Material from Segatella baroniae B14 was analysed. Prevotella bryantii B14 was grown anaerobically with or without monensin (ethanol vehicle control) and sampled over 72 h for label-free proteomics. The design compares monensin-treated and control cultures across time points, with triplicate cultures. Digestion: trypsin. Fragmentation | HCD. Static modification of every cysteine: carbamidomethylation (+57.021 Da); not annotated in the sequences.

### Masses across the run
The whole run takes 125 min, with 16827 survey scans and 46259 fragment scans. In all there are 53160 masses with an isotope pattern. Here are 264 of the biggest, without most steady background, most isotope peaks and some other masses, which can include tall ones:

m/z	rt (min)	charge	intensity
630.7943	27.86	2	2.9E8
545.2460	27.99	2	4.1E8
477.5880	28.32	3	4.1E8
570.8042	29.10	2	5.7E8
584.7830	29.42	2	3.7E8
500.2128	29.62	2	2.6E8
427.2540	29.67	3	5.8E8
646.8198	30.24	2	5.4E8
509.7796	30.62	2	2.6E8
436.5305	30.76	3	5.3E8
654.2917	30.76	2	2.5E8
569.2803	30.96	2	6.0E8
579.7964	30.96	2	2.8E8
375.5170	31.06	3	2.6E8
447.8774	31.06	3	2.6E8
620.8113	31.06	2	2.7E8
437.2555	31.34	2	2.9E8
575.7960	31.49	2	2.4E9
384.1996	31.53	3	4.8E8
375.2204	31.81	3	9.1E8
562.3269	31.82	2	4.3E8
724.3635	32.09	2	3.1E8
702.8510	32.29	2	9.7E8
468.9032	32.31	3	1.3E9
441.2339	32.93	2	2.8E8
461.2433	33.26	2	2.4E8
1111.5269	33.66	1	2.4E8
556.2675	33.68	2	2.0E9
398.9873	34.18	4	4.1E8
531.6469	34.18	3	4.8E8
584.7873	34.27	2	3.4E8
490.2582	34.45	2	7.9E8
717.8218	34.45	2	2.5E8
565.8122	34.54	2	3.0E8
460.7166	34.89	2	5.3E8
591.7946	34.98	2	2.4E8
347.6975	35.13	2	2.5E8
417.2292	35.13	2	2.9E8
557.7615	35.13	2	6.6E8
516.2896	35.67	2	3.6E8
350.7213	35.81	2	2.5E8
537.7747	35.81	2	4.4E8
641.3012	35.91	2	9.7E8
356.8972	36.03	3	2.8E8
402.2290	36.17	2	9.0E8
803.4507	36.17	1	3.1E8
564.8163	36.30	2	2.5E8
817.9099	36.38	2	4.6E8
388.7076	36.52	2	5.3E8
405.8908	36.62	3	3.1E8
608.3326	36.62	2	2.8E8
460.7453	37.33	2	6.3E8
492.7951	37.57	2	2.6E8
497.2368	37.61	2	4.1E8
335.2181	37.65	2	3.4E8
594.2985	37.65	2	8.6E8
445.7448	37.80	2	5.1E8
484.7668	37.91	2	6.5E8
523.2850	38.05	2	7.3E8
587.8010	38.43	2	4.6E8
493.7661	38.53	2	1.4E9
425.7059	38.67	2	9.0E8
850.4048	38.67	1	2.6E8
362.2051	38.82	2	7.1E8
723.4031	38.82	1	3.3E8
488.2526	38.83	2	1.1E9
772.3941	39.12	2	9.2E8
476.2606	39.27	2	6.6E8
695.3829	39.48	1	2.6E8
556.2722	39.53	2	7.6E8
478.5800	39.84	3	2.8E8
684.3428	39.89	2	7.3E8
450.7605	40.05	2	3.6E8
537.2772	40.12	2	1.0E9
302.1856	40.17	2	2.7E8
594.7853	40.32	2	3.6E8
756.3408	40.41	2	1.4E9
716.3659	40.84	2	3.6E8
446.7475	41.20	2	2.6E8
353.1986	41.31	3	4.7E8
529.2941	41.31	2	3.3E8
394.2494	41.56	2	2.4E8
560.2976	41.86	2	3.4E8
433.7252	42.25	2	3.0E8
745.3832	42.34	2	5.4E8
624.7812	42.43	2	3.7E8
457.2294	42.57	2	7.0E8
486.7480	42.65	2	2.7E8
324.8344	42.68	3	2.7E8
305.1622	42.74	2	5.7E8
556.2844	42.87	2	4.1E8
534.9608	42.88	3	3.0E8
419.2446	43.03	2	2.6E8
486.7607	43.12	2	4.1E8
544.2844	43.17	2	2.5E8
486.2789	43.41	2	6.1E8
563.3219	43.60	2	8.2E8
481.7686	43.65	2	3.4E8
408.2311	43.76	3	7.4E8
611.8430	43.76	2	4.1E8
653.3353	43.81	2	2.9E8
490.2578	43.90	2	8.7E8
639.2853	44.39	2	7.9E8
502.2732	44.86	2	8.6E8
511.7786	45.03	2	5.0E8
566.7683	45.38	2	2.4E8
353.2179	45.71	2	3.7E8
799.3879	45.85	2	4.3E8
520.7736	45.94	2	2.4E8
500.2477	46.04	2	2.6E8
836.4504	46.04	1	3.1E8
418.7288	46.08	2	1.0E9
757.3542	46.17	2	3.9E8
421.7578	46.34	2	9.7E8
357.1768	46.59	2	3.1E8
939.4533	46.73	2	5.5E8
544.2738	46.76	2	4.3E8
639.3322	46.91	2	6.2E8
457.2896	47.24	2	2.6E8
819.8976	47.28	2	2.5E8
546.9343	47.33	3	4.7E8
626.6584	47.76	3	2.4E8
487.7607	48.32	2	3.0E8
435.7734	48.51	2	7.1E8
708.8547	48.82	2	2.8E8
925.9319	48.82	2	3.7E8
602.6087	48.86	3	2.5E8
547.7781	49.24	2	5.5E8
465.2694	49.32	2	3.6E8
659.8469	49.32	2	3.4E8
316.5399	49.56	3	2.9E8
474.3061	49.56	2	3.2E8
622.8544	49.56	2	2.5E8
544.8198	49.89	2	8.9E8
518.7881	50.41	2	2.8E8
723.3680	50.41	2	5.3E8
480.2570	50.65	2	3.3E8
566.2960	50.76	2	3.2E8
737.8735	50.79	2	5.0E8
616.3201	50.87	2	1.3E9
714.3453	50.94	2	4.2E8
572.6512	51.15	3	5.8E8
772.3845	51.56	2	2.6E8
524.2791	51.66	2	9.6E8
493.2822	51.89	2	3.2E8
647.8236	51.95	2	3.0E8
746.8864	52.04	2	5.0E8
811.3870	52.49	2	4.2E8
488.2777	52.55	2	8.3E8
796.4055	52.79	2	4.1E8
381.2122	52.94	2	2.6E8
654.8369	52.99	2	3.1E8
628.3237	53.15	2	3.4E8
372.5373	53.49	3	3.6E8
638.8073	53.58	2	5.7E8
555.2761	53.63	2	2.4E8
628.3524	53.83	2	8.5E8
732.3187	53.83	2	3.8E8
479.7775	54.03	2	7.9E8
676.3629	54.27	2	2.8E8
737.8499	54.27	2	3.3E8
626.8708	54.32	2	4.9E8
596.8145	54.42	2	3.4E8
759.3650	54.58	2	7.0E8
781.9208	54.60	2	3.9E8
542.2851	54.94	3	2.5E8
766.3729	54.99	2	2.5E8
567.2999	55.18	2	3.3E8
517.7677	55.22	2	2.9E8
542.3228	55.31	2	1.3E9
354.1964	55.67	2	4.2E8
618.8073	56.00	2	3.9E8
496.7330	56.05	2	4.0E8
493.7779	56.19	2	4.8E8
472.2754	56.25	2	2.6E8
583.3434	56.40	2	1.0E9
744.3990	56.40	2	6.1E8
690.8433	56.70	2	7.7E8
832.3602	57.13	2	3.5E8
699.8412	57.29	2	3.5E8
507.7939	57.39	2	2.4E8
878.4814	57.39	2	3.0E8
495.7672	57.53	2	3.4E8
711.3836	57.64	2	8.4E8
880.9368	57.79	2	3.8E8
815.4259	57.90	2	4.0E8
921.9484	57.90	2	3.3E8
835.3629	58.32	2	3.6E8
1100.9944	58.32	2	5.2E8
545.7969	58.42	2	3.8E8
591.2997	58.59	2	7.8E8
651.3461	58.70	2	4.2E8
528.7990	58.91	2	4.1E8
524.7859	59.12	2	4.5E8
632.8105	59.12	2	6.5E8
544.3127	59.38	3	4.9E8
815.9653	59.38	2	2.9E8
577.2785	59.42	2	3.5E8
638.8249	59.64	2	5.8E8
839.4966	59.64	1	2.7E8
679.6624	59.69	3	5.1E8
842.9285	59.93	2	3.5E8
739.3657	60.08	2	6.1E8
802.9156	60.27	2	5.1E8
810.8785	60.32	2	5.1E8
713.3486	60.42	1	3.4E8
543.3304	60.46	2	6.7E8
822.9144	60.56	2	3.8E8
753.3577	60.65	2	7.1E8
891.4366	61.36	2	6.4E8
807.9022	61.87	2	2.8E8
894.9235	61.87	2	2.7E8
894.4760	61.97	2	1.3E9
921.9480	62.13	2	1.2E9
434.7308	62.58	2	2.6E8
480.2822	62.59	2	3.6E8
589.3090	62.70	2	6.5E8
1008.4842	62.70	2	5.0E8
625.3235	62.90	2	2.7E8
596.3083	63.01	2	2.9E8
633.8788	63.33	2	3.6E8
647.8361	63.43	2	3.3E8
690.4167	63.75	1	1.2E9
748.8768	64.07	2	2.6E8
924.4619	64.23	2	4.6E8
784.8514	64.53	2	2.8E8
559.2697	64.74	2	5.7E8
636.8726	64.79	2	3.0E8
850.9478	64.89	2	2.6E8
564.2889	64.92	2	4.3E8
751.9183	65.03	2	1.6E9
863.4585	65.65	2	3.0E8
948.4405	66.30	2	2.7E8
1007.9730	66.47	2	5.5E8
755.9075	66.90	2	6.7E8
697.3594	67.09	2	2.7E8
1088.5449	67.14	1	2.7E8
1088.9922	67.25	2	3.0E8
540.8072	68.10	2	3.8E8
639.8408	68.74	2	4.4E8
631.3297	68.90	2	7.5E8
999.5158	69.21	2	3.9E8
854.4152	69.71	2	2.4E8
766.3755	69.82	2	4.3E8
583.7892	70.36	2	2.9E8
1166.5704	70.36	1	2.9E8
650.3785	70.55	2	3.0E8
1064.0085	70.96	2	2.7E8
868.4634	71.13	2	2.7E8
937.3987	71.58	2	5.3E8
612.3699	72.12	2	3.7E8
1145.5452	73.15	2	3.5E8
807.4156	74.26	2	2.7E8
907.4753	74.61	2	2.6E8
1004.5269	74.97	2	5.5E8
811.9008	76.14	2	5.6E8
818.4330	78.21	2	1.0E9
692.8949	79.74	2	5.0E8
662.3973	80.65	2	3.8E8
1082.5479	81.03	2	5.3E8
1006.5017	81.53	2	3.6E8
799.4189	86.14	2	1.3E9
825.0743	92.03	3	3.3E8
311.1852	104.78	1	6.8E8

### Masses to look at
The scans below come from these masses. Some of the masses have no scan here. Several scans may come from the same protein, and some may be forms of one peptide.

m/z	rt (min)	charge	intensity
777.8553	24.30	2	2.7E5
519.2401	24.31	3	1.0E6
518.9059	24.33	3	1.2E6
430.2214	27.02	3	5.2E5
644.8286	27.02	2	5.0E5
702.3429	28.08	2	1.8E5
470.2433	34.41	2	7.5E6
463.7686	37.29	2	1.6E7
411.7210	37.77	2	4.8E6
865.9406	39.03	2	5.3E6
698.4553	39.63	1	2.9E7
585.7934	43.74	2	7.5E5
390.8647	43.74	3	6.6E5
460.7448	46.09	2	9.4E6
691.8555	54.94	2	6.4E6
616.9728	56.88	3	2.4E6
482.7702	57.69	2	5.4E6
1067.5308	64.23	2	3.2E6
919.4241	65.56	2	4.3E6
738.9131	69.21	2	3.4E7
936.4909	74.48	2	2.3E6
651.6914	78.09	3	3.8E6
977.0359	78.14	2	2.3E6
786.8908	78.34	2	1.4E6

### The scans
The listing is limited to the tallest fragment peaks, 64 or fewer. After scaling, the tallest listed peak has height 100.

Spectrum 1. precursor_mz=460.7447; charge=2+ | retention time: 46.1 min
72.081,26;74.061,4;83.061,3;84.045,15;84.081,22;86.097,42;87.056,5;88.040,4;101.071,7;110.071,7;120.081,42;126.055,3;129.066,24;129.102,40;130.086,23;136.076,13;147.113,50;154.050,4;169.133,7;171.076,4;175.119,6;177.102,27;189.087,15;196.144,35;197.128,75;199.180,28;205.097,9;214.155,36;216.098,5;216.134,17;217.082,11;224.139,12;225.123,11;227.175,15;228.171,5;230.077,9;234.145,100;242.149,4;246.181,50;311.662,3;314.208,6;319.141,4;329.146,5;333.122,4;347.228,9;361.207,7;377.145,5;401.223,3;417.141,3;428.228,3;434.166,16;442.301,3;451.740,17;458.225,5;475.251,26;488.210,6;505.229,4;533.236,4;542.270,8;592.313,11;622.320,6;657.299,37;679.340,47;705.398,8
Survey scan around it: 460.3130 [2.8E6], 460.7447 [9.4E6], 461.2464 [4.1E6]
Top candidate: QIGFNDVK (prob. 0.99)
Protein: Pectinesterase family (PBR_1877, D8DUX3, Segatella baroniae)
Matched peaks: {"y1": 147.113, "y2": 246.181, "y3": 361.207, "y4": 475.251, "y5": 622.320, "y5(2+)": 311.662, "y6": 679.340, "b2": 242.149, "y1-H2O": 129.102, "y1-NH3": 130.086, "y2-H2O": 228.171, "y4-NH3": 458.225, "b2-H2O": 224.139, "b2-NH3": 225.123, "b4-H2O": 428.228, "b5-H2O": 542.270, "b6-H2O": 657.299, "a1": 101.071, "a2": 214.155, "parent-H2O(2+)": 451.740, "internal GF-CO": 177.102, "internal GF": 205.097, "internal ND": 230.077, "internal GFN": 319.141, "internal NDV": 329.146, "internal FND": 377.145, "internal GFND": 434.166, "imm V": 72.081, "imm Q-NH3": 84.045, "imm K-NH3": 84.081, "imm L/I": 86.097, "imm N": 87.056, "imm D": 88.040, "imm F": 120.081}

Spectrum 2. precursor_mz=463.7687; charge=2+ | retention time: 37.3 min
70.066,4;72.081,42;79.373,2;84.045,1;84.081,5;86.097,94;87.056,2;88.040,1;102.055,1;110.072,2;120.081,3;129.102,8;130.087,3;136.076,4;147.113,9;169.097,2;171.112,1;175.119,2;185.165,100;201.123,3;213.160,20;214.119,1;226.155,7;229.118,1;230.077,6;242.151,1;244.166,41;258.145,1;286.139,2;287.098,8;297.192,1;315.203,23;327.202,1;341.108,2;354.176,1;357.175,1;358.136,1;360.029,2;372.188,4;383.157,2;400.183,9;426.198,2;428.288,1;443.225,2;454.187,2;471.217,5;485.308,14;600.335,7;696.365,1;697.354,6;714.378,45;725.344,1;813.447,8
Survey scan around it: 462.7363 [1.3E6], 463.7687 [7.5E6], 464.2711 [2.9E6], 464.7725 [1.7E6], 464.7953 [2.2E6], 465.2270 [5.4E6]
Top candidate: LVNDGIAPK (prob. 0.99)
Protein: Pectinesterase family (PBR_1877, D8DUX3, Segatella baroniae)
Matched peaks: {"y1": 147.113, "y2": 244.166, "y3": 315.203, "y4": 428.288, "y5": 485.308, "y6": 600.335, "y7": 714.378, "y8": 813.447, "b2": 213.160, "b3": 327.202, "y1-H2O": 129.102, "y1-NH3": 130.087, "y2-H2O": 226.155, "y3-H2O": 297.192, "y7-H2O": 696.365, "y7-NH3": 697.354, "a2": 185.165, "internal AP": 169.097, "internal GI": 171.112, "internal VN": 214.119, "internal ND": 230.077, "internal GIA": 242.151, "internal DGI": 286.139, "internal NDG": 287.098, "internal DGIA": 357.175, "internal NDGI": 400.183, "imm P": 70.066, "imm V": 72.081, "imm K-NH3": 84.081, "imm L/I": 86.097, "imm N": 87.056, "imm D": 88.040}

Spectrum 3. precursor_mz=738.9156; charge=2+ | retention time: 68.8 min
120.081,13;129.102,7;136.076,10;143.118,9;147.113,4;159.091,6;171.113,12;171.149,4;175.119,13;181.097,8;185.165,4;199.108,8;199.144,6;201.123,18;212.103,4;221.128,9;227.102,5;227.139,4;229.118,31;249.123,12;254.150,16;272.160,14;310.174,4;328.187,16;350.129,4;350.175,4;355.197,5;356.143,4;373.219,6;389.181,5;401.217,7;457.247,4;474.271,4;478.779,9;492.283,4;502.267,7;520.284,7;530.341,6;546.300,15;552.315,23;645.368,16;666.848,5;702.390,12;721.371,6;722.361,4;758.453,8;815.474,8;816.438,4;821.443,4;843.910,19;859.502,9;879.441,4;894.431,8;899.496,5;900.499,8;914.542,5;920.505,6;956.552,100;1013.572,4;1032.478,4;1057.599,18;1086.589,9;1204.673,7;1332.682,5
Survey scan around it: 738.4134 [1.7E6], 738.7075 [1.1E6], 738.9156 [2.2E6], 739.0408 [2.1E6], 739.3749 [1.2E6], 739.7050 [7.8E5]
Top candidate: GLTFTPTLVSANVR as its M+1 isotope (prob. 0.99)
Protein: Pectinesterase family (PBR_1877, D8DUX3, Segatella baroniae)
Matched peaks: {"y1": 175.119, "y5": 546.300, "y6": 645.368, "y7": 758.453, "y8": 859.502, "y9": 956.552, "y9(2+)": 478.779, "y10": 1057.599, "y11": 1204.673, "b2": 171.113, "b3": 272.160, "b3-H2O": 254.150, "b4-H2O": 401.217, "b5-H2O": 502.267, "a2": 143.118, "internal TP-H2O": 181.097, "internal TP": 199.108, "internal TF-CO": 221.128, "internal TF": 249.123, "imm F": 120.081}

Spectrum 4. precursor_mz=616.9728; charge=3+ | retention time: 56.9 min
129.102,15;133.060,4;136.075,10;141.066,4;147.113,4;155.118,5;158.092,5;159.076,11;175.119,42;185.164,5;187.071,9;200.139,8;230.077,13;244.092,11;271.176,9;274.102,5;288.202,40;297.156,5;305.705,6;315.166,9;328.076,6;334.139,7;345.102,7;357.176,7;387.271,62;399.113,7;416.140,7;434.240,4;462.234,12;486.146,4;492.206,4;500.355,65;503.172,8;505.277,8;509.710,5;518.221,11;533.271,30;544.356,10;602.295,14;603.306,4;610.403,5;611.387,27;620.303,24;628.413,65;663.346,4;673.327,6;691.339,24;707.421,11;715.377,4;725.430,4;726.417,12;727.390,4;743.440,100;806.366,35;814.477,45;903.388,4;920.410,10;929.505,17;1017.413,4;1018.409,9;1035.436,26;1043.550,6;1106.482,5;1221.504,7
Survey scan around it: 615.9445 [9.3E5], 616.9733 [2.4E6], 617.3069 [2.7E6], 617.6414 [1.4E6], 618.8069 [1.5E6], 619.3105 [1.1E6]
Top candidate: KADFASADNDADQLVLR (prob. 0.99)
Protein: Pectinesterase family (PBR_1877, D8DUX3, Segatella baroniae)
Matched peaks: {"y1": 175.119, "y2": 288.202, "y3": 387.271, "y4": 500.355, "y5": 628.413, "y6": 743.440, "y7": 814.477, "y8": 929.505, "y9": 1043.550, "b2": 200.139, "b3": 315.166, "b4": 462.234, "b5": 533.271, "b6": 620.303, "b7": 691.339, "b8": 806.366, "b9": 920.410, "b10": 1035.436, "b10(2+)": 518.221, "b11": 1106.482, "b12": 1221.504, "y1-NH3": 158.092, "y2-NH3": 271.176, "y5-NH3": 611.387, "y6-H2O": 725.430, "y6-NH3": 726.417, "b3-H2O": 297.156, "b6-H2O": 602.295, "b7-H2O": 673.327, "b9-NH3": 903.388, "b10-NH3": 1018.409, "b10-NH3(2+)": 509.710, "a4": 434.240, "a5": 505.277, "a7": 663.346, "internal AS-H2O": 141.066, "internal AS": 159.076, "internal AD": 187.071, "internal DN": 230.077, "internal DQ": 244.092, "internal SAD": 274.102, "internal ADF": 334.139, "internal DND": 345.102, "internal DQL": 357.176, "internal ADND": 416.140}

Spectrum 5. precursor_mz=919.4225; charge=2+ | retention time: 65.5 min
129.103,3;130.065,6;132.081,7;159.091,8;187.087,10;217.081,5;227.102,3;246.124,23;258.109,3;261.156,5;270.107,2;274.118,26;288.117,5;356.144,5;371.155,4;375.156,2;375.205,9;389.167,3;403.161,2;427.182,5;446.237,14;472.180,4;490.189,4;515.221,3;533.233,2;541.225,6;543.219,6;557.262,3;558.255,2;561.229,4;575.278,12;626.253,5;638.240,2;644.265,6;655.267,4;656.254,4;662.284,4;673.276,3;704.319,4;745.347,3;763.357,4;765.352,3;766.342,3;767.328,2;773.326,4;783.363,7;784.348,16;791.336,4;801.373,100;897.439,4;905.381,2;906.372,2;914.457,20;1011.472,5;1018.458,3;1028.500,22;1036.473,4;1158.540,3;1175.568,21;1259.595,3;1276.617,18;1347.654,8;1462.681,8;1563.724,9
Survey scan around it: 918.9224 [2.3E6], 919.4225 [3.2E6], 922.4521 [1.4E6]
Top candidate: SWTDATFNLPEEANNK as its M+1 isotope (prob. 0.99)
Protein: Pectinesterase family (PBR_1877, D8DUX3, Segatella baroniae)
Matched peaks: {"y2": 261.156, "y4": 446.237, "y5": 575.278, "y6": 704.319, "y7": 801.373, "y8": 914.457, "y9": 1028.500, "y10": 1175.568, "y11": 1276.617, "y12": 1347.654, "y13": 1462.681, "y14": 1563.724, "b2": 274.118, "b4": 490.189, "b5": 561.229, "b6": 662.284, "b9": 1036.473, "y1-H2O": 129.103, "y5-H2O": 557.262, "y5-NH3": 558.255, "y7-H2O": 783.363, "y7-NH3": 784.348, "y8-NH3": 897.439, "y9-NH3": 1011.472, "y10-NH3": 1158.540, "y11-NH3": 1259.595, "b4-H2O": 472.180, "b5-H2O": 543.219, "b6-H2O": 644.265, "b7-H2O": 791.336, "b8-H2O": 905.381, "b9-H2O": 1018.458, "a2": 246.124, "a5": 533.233, "internal TD": 217.081, "internal PE": 227.102, "internal TDA-H2O": 270.107, "internal TDA": 288.117, "internal PEE": 356.144, "internal FNL": 375.205, "internal TDAT": 389.167, "internal WTD": 403.161, "internal PEEA": 427.182, "internal PEEAN": 541.225, "internal PEEANN": 655.267, "imm W": 159.091}

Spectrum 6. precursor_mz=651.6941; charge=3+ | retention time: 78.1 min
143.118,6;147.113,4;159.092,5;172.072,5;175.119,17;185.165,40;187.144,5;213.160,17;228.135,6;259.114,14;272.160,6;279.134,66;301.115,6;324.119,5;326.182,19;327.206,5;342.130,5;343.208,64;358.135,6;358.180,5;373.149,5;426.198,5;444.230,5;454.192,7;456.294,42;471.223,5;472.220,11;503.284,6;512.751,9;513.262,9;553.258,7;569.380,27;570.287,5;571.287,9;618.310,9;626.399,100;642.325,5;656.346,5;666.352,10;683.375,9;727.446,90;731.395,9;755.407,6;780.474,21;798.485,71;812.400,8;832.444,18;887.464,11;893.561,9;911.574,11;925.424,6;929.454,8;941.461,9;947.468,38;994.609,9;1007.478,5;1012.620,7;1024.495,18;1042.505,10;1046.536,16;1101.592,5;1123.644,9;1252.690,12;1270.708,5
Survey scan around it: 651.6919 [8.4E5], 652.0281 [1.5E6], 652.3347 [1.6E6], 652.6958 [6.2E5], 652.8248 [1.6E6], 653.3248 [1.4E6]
Top candidate: VINGEGIEETLATGLIPAR (prob. 0.99)
Protein: Pectinesterase family (PBR_1877, D8DUX3, Segatella baroniae)
Matched peaks: {"y1": 175.119, "y3": 343.208, "y4": 456.294, "y5": 569.380, "y6": 626.399, "y7": 727.446, "y8": 798.485, "y9": 911.574, "y10": 1012.620, "y12": 1270.708, "b2": 213.160, "b3": 327.206, "b5": 513.262, "b6": 570.287, "b7": 683.375, "b9": 941.461, "b10": 1042.505, "y3-NH3": 326.182, "y8-H2O": 780.474, "y9-H2O": 893.561, "y10-H2O": 994.609, "y11-H2O": 1123.644, "y12-H2O": 1252.690, "b6-NH3": 553.258, "b7-NH3": 666.352, "b10-H2O": 1024.495, "a2": 185.165, "internal NG": 172.072, "internal IN": 228.135, "internal TGL": 272.160, "internal NGE": 301.115, "internal NGEG": 358.135}

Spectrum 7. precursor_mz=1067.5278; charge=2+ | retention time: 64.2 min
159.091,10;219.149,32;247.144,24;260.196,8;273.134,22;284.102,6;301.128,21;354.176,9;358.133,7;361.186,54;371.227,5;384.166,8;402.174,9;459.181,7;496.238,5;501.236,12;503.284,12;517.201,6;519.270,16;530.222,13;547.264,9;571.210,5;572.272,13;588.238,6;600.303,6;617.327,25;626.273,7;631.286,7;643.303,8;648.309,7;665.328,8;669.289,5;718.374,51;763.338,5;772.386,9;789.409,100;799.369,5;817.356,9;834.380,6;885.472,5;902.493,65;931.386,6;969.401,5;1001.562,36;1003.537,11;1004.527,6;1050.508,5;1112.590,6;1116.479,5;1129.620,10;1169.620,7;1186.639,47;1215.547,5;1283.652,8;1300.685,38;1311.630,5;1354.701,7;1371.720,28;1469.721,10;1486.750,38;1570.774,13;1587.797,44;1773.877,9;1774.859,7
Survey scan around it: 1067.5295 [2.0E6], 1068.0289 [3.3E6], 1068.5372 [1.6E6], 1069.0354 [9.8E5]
Top candidate: FVNWTDANGQVIATNNEIK (prob. 0.99)
Protein: Pectinesterase family (PBR_1877, D8DUX3, Segatella baroniae)
Matched peaks: {"y2": 260.196, "y4": 503.284, "y5": 617.327, "y6": 718.374, "y7": 789.409, "y8": 902.493, "y9": 1001.562, "y10": 1129.620, "y11": 1186.639, "y12": 1300.685, "y13": 1371.720, "y14": 1486.750, "y15": 1587.797, "y16": 1773.877, "b2": 247.144, "b3": 361.186, "b4": 547.264, "b5": 648.309, "b6": 763.338, "b7": 834.380, "y3-H2O": 371.227, "y5-NH3": 600.303, "y7-NH3": 772.386, "y8-NH3": 885.472, "y10-NH3": 1112.590, "y11-NH3": 1169.620, "y12-NH3": 1283.652, "y13-NH3": 1354.701, "y14-NH3": 1469.721, "y15-NH3": 1570.774, "b5-NH3": 631.286, "b7-NH3": 817.356, "b8-NH3": 931.386, "b10-NH3": 1116.479, "b11-NH3": 1215.547, "a2": 219.149, "a4": 519.270, "internal NW-CO": 273.134, "internal NW": 301.128, "internal NNE": 358.133, "internal NWT-H2O": 384.166, "internal NWT": 402.174, "internal TNNE": 459.181, "internal NWTD": 517.201, "imm W": 159.091}

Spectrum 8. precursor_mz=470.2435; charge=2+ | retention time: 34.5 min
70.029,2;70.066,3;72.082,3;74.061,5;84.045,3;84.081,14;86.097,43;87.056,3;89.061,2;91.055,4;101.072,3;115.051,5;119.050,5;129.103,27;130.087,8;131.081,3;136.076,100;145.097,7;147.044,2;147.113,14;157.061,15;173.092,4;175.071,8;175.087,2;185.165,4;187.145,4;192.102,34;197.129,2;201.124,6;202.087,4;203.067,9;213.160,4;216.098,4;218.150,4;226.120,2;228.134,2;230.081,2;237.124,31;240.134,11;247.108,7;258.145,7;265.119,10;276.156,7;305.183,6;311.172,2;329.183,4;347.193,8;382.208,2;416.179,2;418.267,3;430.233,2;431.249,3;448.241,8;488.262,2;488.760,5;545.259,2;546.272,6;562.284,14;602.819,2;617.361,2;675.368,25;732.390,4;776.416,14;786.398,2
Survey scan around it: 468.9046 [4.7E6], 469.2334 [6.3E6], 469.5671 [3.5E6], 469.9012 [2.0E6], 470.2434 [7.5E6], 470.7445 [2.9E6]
Top candidate: YTLNTAEK (prob. 0.99)
Protein: Pectinesterase family (PBR_1877, D8DUX3, Segatella baroniae)
Matched peaks: {"y1": 147.113, "y2": 276.156, "y3": 347.193, "y4": 448.241, "y5": 562.284, "y6": 675.368, "y7": 776.416, "b2": 265.119, "y1-H2O": 129.103, "y1-NH3": 130.087, "y2-H2O": 258.145, "y3-H2O": 329.183, "y4-H2O": 430.233, "y5-NH3": 545.259, "b2-H2O": 247.108, "a2": 237.124, "internal TA-CO": 145.097, "internal TA": 173.092, "internal NT": 216.098, "internal LN": 228.134, "internal NTAE": 416.179, "imm T": 74.061, "imm E-H2O": 84.045, "imm K-NH3": 84.081, "imm L/I": 86.097, "imm N": 87.056, "imm Y": 136.076}
Apparently also in the isolation window: SDLNDKDAQLSAK (3+, m/z 468.90): b2 203.067, y2 218.150, y3 305.183, y4 418.267, y6 617.361, y7 732.390

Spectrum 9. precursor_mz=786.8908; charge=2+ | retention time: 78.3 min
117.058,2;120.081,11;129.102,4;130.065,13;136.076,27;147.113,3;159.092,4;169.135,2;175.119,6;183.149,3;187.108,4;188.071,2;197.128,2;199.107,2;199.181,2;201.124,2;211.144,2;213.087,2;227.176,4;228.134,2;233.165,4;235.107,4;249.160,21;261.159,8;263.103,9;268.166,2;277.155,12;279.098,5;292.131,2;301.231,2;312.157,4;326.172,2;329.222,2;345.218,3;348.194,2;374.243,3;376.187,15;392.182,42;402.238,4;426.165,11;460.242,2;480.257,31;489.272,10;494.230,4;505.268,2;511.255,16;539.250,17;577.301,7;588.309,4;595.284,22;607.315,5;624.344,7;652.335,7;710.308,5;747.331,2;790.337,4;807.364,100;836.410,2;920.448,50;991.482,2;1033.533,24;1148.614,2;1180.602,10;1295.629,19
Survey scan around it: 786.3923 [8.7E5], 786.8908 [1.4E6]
Top candidate: LYDFIIPDDGTFR as its M+1 isotope (prob. 0.99)
Protein: Pectinesterase family (PBR_1877, D8DUX3, Segatella baroniae)
Matched peaks: {"y1": 175.119, "y4": 480.257, "y5": 595.284, "y6": 710.308, "y7": 807.364, "y8": 920.448, "y9": 1033.533, "y10": 1180.602, "y11": 1295.629, "b2": 277.155, "b3": 392.182, "b4": 539.250, "b5": 652.335, "y7-NH3": 790.337, "a2": 249.160, "a4": 511.255, "a5": 624.344, "internal IP-CO": 183.149, "internal II-CO": 199.181, "internal IP": 211.144, "internal PD": 213.087, "internal II": 227.176, "internal FI-CO": 233.165, "internal DF-CO": 235.107, "internal FI": 261.159, "internal DF": 263.103, "internal YD": 279.098, "internal IPD": 326.172, "internal FII": 374.243, "internal DFI": 376.187, "internal YDF": 426.165, "internal DFII": 489.272, "imm F": 120.081, "imm Y": 136.076}

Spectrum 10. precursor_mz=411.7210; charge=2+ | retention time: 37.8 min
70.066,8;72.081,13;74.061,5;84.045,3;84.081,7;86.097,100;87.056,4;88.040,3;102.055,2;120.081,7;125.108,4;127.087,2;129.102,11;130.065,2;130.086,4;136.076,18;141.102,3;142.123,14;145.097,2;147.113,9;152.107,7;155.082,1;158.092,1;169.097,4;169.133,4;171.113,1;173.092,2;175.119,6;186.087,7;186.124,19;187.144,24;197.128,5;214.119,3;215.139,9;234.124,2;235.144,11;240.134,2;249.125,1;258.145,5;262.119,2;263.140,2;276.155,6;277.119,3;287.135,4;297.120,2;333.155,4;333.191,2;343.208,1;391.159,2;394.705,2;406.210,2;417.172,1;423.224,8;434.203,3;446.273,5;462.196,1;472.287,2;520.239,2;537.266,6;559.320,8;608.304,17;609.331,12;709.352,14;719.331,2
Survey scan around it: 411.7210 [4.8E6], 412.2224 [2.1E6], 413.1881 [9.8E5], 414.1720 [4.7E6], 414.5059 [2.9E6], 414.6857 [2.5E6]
Top candidate: LTANFEK (prob. 0.99)
Protein: Pectinesterase family (PBR_1877, D8DUX3, Segatella baroniae)
Matched peaks: {"y1": 147.113, "y2": 276.155, "y3": 423.224, "y4": 537.266, "y5": 608.304, "y6": 709.352, "b2": 215.139, "y1-H2O": 129.102, "y1-NH3": 130.086, "y2-H2O": 258.145, "y4-NH3": 520.239, "b2-H2O": 197.128, "a2": 187.144, "internal TA-CO": 145.097, "internal TA-H2O": 155.082, "internal AN-CO": 158.092, "internal TA": 173.092, "internal AN": 186.087, "internal NF-CO": 234.124, "internal FE-CO": 249.125, "internal NF": 262.119, "internal FE": 277.119, "internal TAN": 287.135, "internal ANF": 333.155, "internal NFE": 391.159, "internal TANF": 434.203, "internal ANFE": 462.196, "imm T": 74.061, "imm E-H2O": 84.045, "imm K-NH3": 84.081, "imm L/I": 86.097, "imm N": 87.056, "imm E": 102.055, "imm F": 120.081}

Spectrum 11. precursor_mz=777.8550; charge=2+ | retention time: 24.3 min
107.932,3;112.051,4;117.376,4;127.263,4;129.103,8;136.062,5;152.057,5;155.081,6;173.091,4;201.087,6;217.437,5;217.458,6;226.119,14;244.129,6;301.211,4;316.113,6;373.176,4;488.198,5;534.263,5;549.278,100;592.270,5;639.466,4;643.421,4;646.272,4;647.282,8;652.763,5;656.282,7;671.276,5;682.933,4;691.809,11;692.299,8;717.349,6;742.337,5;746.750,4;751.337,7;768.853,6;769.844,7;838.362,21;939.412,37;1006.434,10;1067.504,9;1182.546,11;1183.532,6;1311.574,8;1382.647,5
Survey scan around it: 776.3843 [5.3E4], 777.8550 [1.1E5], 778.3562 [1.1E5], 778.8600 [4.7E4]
Top candidate: ATAEDKTSSDPNYR (prob. 0.99)
Protein: Pectinesterase family (PBR_1877, D8DUX3, Segatella baroniae)
Matched peaks: {"y4": 549.278, "y6": 751.337, "y7": 838.362, "y8": 939.412, "y9": 1067.504, "y9(2+)": 534.263, "y10": 1182.546, "y11": 1311.574, "y11(2+)": 656.282, "y12(2+)": 691.809, "y13(2+)": 742.337, "b2": 173.091, "b3": 244.129, "b4": 373.176, "b5": 488.198, "b7": 717.349, "b10": 1006.434, "y5-NH3": 647.282, "b2-H2O": 155.081, "b3-H2O": 226.119, "parent-H2O(2+)": 768.853, "internal AE": 201.087, "internal AED": 316.113}

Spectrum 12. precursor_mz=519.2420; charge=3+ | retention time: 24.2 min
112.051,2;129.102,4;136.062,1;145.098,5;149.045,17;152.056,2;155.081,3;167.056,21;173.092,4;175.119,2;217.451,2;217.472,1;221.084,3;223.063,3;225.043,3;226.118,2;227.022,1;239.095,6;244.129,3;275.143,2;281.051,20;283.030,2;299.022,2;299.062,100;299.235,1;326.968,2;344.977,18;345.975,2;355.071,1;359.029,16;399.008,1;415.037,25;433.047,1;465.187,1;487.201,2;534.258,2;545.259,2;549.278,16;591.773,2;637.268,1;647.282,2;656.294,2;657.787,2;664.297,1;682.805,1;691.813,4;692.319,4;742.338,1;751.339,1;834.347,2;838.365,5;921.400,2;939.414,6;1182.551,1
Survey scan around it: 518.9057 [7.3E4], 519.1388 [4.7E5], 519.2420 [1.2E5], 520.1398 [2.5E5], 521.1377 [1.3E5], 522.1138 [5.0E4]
Top candidate: ATAEDKTSSDPNYR as its M+1 isotope (prob. 0.99)
Protein: Pectinesterase family (PBR_1877, D8DUX3, Segatella baroniae)
Matched peaks: {"y1": 175.119, "y4": 549.278, "y4(2+)": 275.143, "y6": 751.339, "y7": 838.365, "y8": 939.414, "y9(2+)": 534.258, "y10": 1182.551, "y10(2+)": 591.773, "y11(2+)": 656.294, "y12(2+)": 691.813, "y13(2+)": 742.338, "b2": 173.092, "b3": 244.129, "y5-NH3": 647.282, "y8-H2O": 921.400, "y12-H2O(2+)": 682.805, "b2-H2O": 155.081, "b3-H2O": 226.118, "a2": 145.098, "y12(2+)+i": 692.319}

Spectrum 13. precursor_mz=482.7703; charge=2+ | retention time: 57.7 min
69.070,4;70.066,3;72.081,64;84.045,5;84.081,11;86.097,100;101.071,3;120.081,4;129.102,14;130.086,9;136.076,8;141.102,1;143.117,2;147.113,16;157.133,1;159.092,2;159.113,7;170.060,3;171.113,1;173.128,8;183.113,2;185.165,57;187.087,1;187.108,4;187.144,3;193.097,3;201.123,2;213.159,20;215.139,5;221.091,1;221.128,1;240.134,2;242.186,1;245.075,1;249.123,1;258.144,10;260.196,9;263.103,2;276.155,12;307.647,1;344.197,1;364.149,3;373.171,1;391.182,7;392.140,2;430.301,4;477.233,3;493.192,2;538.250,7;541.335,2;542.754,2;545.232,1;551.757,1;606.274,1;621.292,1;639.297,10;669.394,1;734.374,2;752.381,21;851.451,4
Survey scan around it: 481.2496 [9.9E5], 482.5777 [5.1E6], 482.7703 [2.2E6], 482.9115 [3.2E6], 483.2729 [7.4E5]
Top candidate: IVLTFDEK (prob. 0.99)
Protein: Pectinesterase family (PBR_1877, D8DUX3, Segatella baroniae)
Matched peaks: {"y1": 147.113, "y2": 276.155, "y3": 391.182, "y4": 538.250, "y5": 639.297, "y6": 752.381, "y7": 851.451, "b2": 213.159, "y1-H2O": 129.102, "y1-NH3": 130.086, "y2-H2O": 258.144, "y3-H2O": 373.171, "y5-H2O": 621.292, "y6-H2O": 734.374, "a2": 185.165, "internal LT-CO": 187.144, "internal LT": 215.139, "internal TF-CO": 221.128, "internal DE": 245.075, "internal TF": 249.123, "internal FD": 263.103, "internal TFD": 364.149, "internal LTFD": 477.233, "internal TFDE": 493.192, "imm V": 72.081, "imm E-H2O": 84.045, "imm K-NH3": 84.081, "imm L/I": 86.097, "imm F": 120.081}

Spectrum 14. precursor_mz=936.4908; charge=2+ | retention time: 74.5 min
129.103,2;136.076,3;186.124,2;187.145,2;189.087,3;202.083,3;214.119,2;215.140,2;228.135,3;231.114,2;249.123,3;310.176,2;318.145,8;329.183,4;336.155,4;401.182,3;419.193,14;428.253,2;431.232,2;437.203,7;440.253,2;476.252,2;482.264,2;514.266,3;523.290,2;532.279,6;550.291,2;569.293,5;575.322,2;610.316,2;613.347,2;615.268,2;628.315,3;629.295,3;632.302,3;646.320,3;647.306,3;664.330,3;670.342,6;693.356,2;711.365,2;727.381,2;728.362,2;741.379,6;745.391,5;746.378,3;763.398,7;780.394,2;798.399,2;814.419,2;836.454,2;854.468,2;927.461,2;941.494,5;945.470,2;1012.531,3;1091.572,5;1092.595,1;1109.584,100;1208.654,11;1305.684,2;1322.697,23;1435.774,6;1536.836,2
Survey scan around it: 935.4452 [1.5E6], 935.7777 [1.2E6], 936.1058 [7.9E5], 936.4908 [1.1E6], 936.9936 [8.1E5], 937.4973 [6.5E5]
Top candidate: TSFTINVPASLATSTSFK (prob. 0.99)
Protein: Pectinesterase family (PBR_1877, D8DUX3, Segatella baroniae)
Matched peaks: {"y4": 482.264, "y5": 569.293, "y6": 670.342, "y7": 741.379, "y8": 854.468, "y9": 941.494, "y10": 1012.531, "y11": 1109.584, "y12": 1208.654, "y13": 1322.697, "y14": 1435.774, "y15": 1536.836, "b2": 189.087, "b3": 336.155, "b4": 437.203, "b5": 550.291, "b6": 664.330, "b7": 763.398, "y1-H2O": 129.103, "y8-H2O": 836.454, "y11-H2O": 1091.572, "b3-H2O": 318.145, "b4-H2O": 419.193, "b5-H2O": 532.279, "b6-H2O": 646.320, "b6-NH3": 647.306, "b7-H2O": 745.391, "b7-NH3": 746.378, "internal NV-CO": 186.124, "internal TI-CO": 187.145, "internal NV": 214.119, "internal TI": 215.140, "internal IN": 228.135, "internal FT-H2O": 231.114, "internal FT": 249.123, "internal TIN": 329.183, "internal TINV": 428.253, "internal PASLA": 440.253, "internal FTIN": 476.252}

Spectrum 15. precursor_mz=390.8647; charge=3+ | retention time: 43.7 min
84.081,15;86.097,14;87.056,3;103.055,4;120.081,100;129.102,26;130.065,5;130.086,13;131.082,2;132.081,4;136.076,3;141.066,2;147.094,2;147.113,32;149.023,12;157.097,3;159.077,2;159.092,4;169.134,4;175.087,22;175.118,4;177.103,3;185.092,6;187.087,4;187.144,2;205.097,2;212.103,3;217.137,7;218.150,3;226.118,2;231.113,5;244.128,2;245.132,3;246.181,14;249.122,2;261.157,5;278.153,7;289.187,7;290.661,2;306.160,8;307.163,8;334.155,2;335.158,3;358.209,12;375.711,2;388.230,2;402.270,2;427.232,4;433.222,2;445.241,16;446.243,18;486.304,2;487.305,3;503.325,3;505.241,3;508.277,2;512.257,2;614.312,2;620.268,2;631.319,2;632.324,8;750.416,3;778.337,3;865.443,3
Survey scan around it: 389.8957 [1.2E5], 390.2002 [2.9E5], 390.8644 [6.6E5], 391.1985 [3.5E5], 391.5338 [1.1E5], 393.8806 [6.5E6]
Top candidate: FGTDGGKFDVK (prob. 0.99)
Protein: Pectinesterase family (PBR_1877, D8DUX3, Segatella baroniae)
Matched peaks: {"y1": 147.113, "y2": 246.181, "y4": 508.277, "y7": 750.416, "y7(2+)": 375.711, "y8": 865.443, "y8(2+)": 433.222, "y10(2+)": 512.257, "b2": 205.097, "y1-H2O": 129.102, "y1-NH3": 130.086, "b2-H2O": 187.087, "a2": 177.103, "a3": 278.153, "imm K-NH3": 84.081, "imm F": 120.081}

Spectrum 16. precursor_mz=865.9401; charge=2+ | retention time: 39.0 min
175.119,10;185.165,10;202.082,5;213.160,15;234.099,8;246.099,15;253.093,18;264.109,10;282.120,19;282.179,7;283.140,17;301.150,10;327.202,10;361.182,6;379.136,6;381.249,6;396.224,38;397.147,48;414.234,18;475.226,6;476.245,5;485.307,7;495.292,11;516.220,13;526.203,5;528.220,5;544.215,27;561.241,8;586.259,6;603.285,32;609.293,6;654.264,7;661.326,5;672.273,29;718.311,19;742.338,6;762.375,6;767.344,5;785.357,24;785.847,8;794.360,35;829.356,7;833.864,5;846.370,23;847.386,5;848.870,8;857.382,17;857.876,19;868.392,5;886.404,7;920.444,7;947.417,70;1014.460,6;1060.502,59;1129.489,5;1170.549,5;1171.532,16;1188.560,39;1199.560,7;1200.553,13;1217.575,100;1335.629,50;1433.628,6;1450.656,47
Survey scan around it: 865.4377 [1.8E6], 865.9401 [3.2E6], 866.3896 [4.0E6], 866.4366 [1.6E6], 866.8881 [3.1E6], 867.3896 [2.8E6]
Top candidate: LVNSVPAESATNASANGK as its M+1 isotope (prob. 0.90)
Protein: Pectinesterase family (PBR_1877, D8DUX3, Segatella baroniae)
Matched peaks: {"y5": 476.245, "y7": 661.326, "y8": 762.375, "y10": 920.444, "y13": 1217.575, "y13(2+)": 609.293, "b2": 213.160, "b3": 327.202, "b4": 414.234, "y3-NH3": 301.150, "y13-H2O": 1199.560, "y13-NH3": 1200.553, "b4-H2O": 396.224, "b5-H2O": 495.292, "a2": 185.165}

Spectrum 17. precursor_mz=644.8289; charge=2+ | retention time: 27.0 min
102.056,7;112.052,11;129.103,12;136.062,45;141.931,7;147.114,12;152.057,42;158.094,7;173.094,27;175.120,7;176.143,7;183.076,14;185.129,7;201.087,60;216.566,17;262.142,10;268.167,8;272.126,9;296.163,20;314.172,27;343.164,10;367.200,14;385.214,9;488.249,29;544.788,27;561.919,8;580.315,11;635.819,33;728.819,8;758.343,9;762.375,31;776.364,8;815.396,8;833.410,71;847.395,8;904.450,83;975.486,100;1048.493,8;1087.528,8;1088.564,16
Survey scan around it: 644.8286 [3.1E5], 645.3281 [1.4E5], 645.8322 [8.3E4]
Top candidate: EAIAAATNREDK (prob. 0.99)
Protein: Pectinesterase family (PBR_1877, D8DUX3, Segatella baroniae)
Matched peaks: {"y1": 147.114, "y2": 262.142, "y6": 762.375, "y7": 833.410, "y8": 904.450, "y9": 975.486, "y9(2+)": 488.249, "y10": 1088.564, "y10(2+)": 544.788, "y11(2+)": 580.315, "b2": 201.087, "b3": 314.172, "b4": 385.214, "y1-H2O": 129.103, "y7-H2O": 815.396, "b2-H2O": 183.076, "b3-H2O": 296.163, "b4-H2O": 367.200, "a1": 102.056, "a2": 173.094, "parent-H2O(2+)": 635.819, "internal AI": 185.129}

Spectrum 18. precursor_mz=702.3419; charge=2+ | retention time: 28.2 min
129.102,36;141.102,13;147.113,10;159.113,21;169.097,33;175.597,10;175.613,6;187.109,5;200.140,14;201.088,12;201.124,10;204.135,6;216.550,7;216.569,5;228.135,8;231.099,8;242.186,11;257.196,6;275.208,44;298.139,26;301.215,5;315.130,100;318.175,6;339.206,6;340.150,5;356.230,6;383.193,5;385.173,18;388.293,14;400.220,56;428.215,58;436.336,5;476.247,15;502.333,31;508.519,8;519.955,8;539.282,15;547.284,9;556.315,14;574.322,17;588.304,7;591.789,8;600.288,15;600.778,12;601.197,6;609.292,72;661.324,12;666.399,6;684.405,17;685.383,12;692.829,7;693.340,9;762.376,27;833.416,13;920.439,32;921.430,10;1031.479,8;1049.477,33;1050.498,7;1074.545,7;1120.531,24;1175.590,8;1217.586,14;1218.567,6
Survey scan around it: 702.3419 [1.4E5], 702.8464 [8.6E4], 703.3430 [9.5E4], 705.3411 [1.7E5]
Top candidate: SVPAESATNASANGK (prob. 0.99)
Protein: Pectinesterase family (PBR_1877, D8DUX3, Segatella baroniae)
Matched peaks: {"y1": 147.113, "y2": 204.135, "y3": 318.175, "y5": 476.247, "y6": 547.284, "y7": 661.324, "y8": 762.376, "y9": 833.416, "y10": 920.439, "y11": 1049.477, "y12": 1120.531, "y13": 1217.586, "y13(2+)": 609.292, "b2": 187.109, "y1-H2O": 129.102, "y11-H2O": 1031.479, "y13-H2O(2+)": 600.288, "y13-NH3(2+)": 600.778, "b2-H2O": 169.097, "a2": 159.113, "parent-H2O(2+)": 693.340, "internal PAE": 298.139, "internal PAES": 385.173}

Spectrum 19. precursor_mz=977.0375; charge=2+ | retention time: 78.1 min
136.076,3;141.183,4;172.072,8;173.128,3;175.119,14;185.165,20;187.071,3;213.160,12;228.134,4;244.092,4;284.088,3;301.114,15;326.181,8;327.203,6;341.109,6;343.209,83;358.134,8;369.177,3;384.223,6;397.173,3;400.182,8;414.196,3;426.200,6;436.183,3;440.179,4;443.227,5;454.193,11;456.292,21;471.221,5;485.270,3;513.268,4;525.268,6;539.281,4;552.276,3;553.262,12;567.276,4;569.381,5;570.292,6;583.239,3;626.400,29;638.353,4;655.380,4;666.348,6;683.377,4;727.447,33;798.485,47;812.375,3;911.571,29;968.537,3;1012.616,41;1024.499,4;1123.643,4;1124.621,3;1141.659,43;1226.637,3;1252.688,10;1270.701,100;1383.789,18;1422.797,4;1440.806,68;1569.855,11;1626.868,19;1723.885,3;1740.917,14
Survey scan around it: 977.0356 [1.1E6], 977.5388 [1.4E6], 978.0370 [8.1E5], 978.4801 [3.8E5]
The same neutral mass as scan 6, at another charge and at about the same time. Shared peaks include scan 6's y4, y5, y6, y7, y8, y9, y10 and y12.
Top candidate: VINGEGIEETLATGLIPAR (prob. 0.99)
Protein: Pectinesterase family (PBR_1877, D8DUX3, Segatella baroniae)
Matched peaks: {"y1": 175.119, "y3": 343.209, "y4": 456.292, "y5": 569.381, "y6": 626.400, "y7": 727.447, "y8": 798.485, "y9": 911.571, "y10": 1012.616, "y11": 1141.659, "y12": 1270.701, "y13": 1383.789, "y14": 1440.806, "y15": 1569.855, "y16": 1626.868, "y17": 1740.917, "b2": 213.160, "b3": 327.203, "b4": 384.223, "b5": 513.268, "b6": 570.292, "b7": 683.377, "b12": 1226.637, "y3-NH3": 326.181, "y11-H2O": 1123.643, "y12-H2O": 1252.688, "y14-H2O": 1422.797, "y17-NH3": 1723.885, "b6-H2O": 552.276, "b6-NH3": 553.262, "b7-NH3": 666.348, "b10-H2O": 1024.499, "a2": 185.165, "a5": 485.270, "a7": 655.380, "internal NG": 172.072, "internal GE": 187.071, "internal IN": 228.134, "internal GEG": 244.092, "internal NGE": 301.114, "internal NGEG": 358.134, "internal INGE": 414.196}

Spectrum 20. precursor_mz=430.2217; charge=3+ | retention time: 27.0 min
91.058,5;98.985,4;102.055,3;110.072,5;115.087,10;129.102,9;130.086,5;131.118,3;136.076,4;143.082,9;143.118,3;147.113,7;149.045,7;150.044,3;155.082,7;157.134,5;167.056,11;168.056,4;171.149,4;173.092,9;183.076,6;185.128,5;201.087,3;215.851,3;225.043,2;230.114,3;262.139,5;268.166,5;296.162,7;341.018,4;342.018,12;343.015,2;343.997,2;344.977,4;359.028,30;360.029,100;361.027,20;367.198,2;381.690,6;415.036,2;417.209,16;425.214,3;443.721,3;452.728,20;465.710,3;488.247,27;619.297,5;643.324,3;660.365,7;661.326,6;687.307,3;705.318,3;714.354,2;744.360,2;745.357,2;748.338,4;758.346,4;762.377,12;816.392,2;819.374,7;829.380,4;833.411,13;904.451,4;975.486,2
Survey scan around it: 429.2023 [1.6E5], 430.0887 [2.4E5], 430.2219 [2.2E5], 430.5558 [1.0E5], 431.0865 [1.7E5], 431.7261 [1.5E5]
The same neutral mass as scan 17, in a different charge state and at about the same time. The peaks in common include scan 17's b2, y1, y2, y6, y7, y8, y9 and y9(2+).
Top candidate: EAIAAATNREDK (prob. 0.99)
Protein: Pectinesterase family (PBR_1877, D8DUX3, Segatella baroniae)
Matched peaks: {"y1": 147.113, "y2": 262.139, "y5": 661.326, "y6": 762.377, "y6(2+)": 381.690, "y7": 833.411, "y7(2+)": 417.209, "y8": 904.451, "y8(2+)": 452.728, "y9": 975.486, "y9(2+)": 488.247, "b2": 201.087, "y1-H2O": 129.102, "y1-NH3": 130.086, "y6-H2O": 744.360, "y7-NH3": 816.392, "y8-H2O(2+)": 443.721, "b2-H2O": 183.076, "b3-H2O": 296.162, "b4-H2O": 367.198, "a1": 102.055, "a2": 173.092}

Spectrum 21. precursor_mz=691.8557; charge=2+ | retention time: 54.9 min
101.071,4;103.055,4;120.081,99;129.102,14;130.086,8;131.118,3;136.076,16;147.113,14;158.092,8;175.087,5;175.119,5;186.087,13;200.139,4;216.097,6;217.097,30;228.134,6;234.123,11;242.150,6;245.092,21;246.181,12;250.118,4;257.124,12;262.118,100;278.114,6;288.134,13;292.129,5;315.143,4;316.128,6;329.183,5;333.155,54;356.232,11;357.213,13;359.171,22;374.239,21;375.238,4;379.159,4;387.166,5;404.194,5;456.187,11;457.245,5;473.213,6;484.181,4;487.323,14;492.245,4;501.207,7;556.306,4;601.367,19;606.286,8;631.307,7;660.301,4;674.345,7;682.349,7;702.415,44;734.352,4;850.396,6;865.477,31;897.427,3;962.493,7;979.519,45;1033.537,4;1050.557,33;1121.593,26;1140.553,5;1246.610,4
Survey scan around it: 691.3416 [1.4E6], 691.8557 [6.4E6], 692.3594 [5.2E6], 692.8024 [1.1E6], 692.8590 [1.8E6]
Top candidate: FNAANYTNIQVK (prob. 0.99)
Protein: Pectinesterase family (PBR_1877, D8DUX3, Segatella baroniae)
Matched peaks: {"y1": 147.113, "y2": 246.181, "y3": 374.239, "y4": 487.323, "y5": 601.367, "y6": 702.415, "y7": 865.477, "y8": 979.519, "y9": 1050.557, "y10": 1121.593, "b2": 262.118, "b3": 333.155, "b4": 404.194, "y1-H2O": 129.102, "y1-NH3": 130.086, "y3-NH3": 357.213, "y8-NH3": 962.493, "y9-NH3": 1033.537, "b2-NH3": 245.092, "b3-H2O": 315.143, "b3-NH3": 316.128, "b4-NH3": 387.166, "b5-NH3": 501.207, "a2": 234.123, "internal NA-CO": 158.092, "internal NA": 186.087, "internal NI-CO": 200.139, "internal TN": 216.097, "internal NI": 228.134, "internal IQ": 242.150, "internal NY-CO": 250.118, "internal NAA": 257.124, "internal NY": 278.114, "internal TNI": 329.183, "internal NYT": 379.159, "internal YTNI": 492.245, "imm Q": 101.071, "imm F": 120.081, "imm Y": 136.076}

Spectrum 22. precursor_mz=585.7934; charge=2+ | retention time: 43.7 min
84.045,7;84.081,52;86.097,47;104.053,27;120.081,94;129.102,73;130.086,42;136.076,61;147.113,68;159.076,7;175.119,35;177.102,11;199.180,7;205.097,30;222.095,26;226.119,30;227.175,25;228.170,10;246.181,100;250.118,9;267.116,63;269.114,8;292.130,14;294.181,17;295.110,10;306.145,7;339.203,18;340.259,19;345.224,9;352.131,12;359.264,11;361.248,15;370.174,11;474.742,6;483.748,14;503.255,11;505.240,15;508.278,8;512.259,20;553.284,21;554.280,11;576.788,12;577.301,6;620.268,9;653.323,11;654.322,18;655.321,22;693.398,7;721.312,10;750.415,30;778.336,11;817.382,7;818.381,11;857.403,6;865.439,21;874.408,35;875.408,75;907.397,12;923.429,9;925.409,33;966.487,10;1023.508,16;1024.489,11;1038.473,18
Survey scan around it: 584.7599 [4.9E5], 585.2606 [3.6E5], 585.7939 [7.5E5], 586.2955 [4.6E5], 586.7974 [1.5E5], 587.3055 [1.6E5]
The same neutral mass as scan 15, in a different charge state and at about the same time. The peaks in common include scan 15's b2, y1, y2, y4, y7, y8 and y10(2+).
Top candidate: FGTDGGKFDVK (prob. 0.99)
Protein: Pectinesterase family (PBR_1877, D8DUX3, Segatella baroniae)
Matched peaks: {"y1": 147.113, "y2": 246.181, "y4": 508.278, "y6": 693.398, "y7": 750.415, "y8": 865.439, "y9": 966.487, "y9(2+)": 483.748, "y10": 1023.508, "y10(2+)": 512.259, "b2": 205.097, "b3": 306.145, "b9": 925.409, "y1-H2O": 129.102, "y1-NH3": 130.086, "y2-H2O": 228.170, "y9-H2O(2+)": 474.742, "y10-H2O(2+)": 503.255, "b9-H2O": 907.397, "a2": 177.102, "parent-H2O(2+)": 576.788, "imm K-NH3": 84.081, "imm F": 120.081}
Apparently also in the isolation window: MYGYTTYNR (2+, m/z 584.76): y1 175.119, b2 295.110, b3 352.131, y5 654.322, y6 817.382, y7 874.408

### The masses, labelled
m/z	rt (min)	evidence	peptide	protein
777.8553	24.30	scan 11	ATAEDKTSSDPNYR	Pectinesterase family (D8DUX3)
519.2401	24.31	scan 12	ATAEDKTSSDPNYR as its M+1 isotope	Pectinesterase family (D8DUX3)
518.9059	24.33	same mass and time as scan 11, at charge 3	ATAEDKTSSDPNYR	Pectinesterase family (D8DUX3)
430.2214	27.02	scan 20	EAIAAATNREDK	Pectinesterase family (D8DUX3)
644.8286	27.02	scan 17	EAIAAATNREDK	Pectinesterase family (D8DUX3)
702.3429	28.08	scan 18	SVPAESATNASANGK	Pectinesterase family (D8DUX3)
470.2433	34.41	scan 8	YTLNTAEK	Pectinesterase family (D8DUX3)
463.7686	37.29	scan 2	LVNDGIAPK	Pectinesterase family (D8DUX3)
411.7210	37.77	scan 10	LTANFEK	Pectinesterase family (D8DUX3)
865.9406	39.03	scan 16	LVNSVPAESATNASANGK as its M+1 isotope	Pectinesterase family (D8DUX3)
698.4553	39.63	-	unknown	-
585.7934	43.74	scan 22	FGTDGGKFDVK	Pectinesterase family (D8DUX3)
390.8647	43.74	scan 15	FGTDGGKFDVK	Pectinesterase family (D8DUX3)
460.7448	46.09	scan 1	QIGFNDVK	Pectinesterase family (D8DUX3)
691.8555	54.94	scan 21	FNAANYTNIQVK	Pectinesterase family (D8DUX3)
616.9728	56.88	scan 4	KADFASADNDADQLVLR	Pectinesterase family (D8DUX3)
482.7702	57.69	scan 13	IVLTFDEK	Pectinesterase family (D8DUX3)
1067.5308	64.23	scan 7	FVNWTDANGQVIATNNEIK	Pectinesterase family (D8DUX3)
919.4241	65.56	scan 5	SWTDATFNLPEEANNK as its M+1 isotope	Pectinesterase family (D8DUX3)
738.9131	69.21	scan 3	GLTFTPTLVSANVR as its M+1 isotope	Pectinesterase family (D8DUX3)
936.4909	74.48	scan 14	TSFTINVPASLATSTSFK	Pectinesterase family (D8DUX3)
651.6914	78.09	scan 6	VINGEGIEETLATGLIPAR	Pectinesterase family (D8DUX3)
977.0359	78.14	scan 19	VINGEGIEETLATGLIPAR	Pectinesterase family (D8DUX3)
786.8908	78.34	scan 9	LYDFIIPDDGTFR as its M+1 isotope	Pectinesterase family (D8DUX3)

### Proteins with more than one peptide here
- Scans 1, 2, 3, 4, 5, 6, 7, 8, 9, 10, 11, 12, 13, 14, 15, 16, 17, 18, 19, 20, 21 and 22: 18 peptides of Pectinesterase family (PBR_1877, D8DUX3, Segatella baroniae). These scans cover residues 108-121, 123-152, 155-186, 199-206, 262-295, 393-409, 452-463, 500-515, 553-587 and 662-686 of its 1117 residues.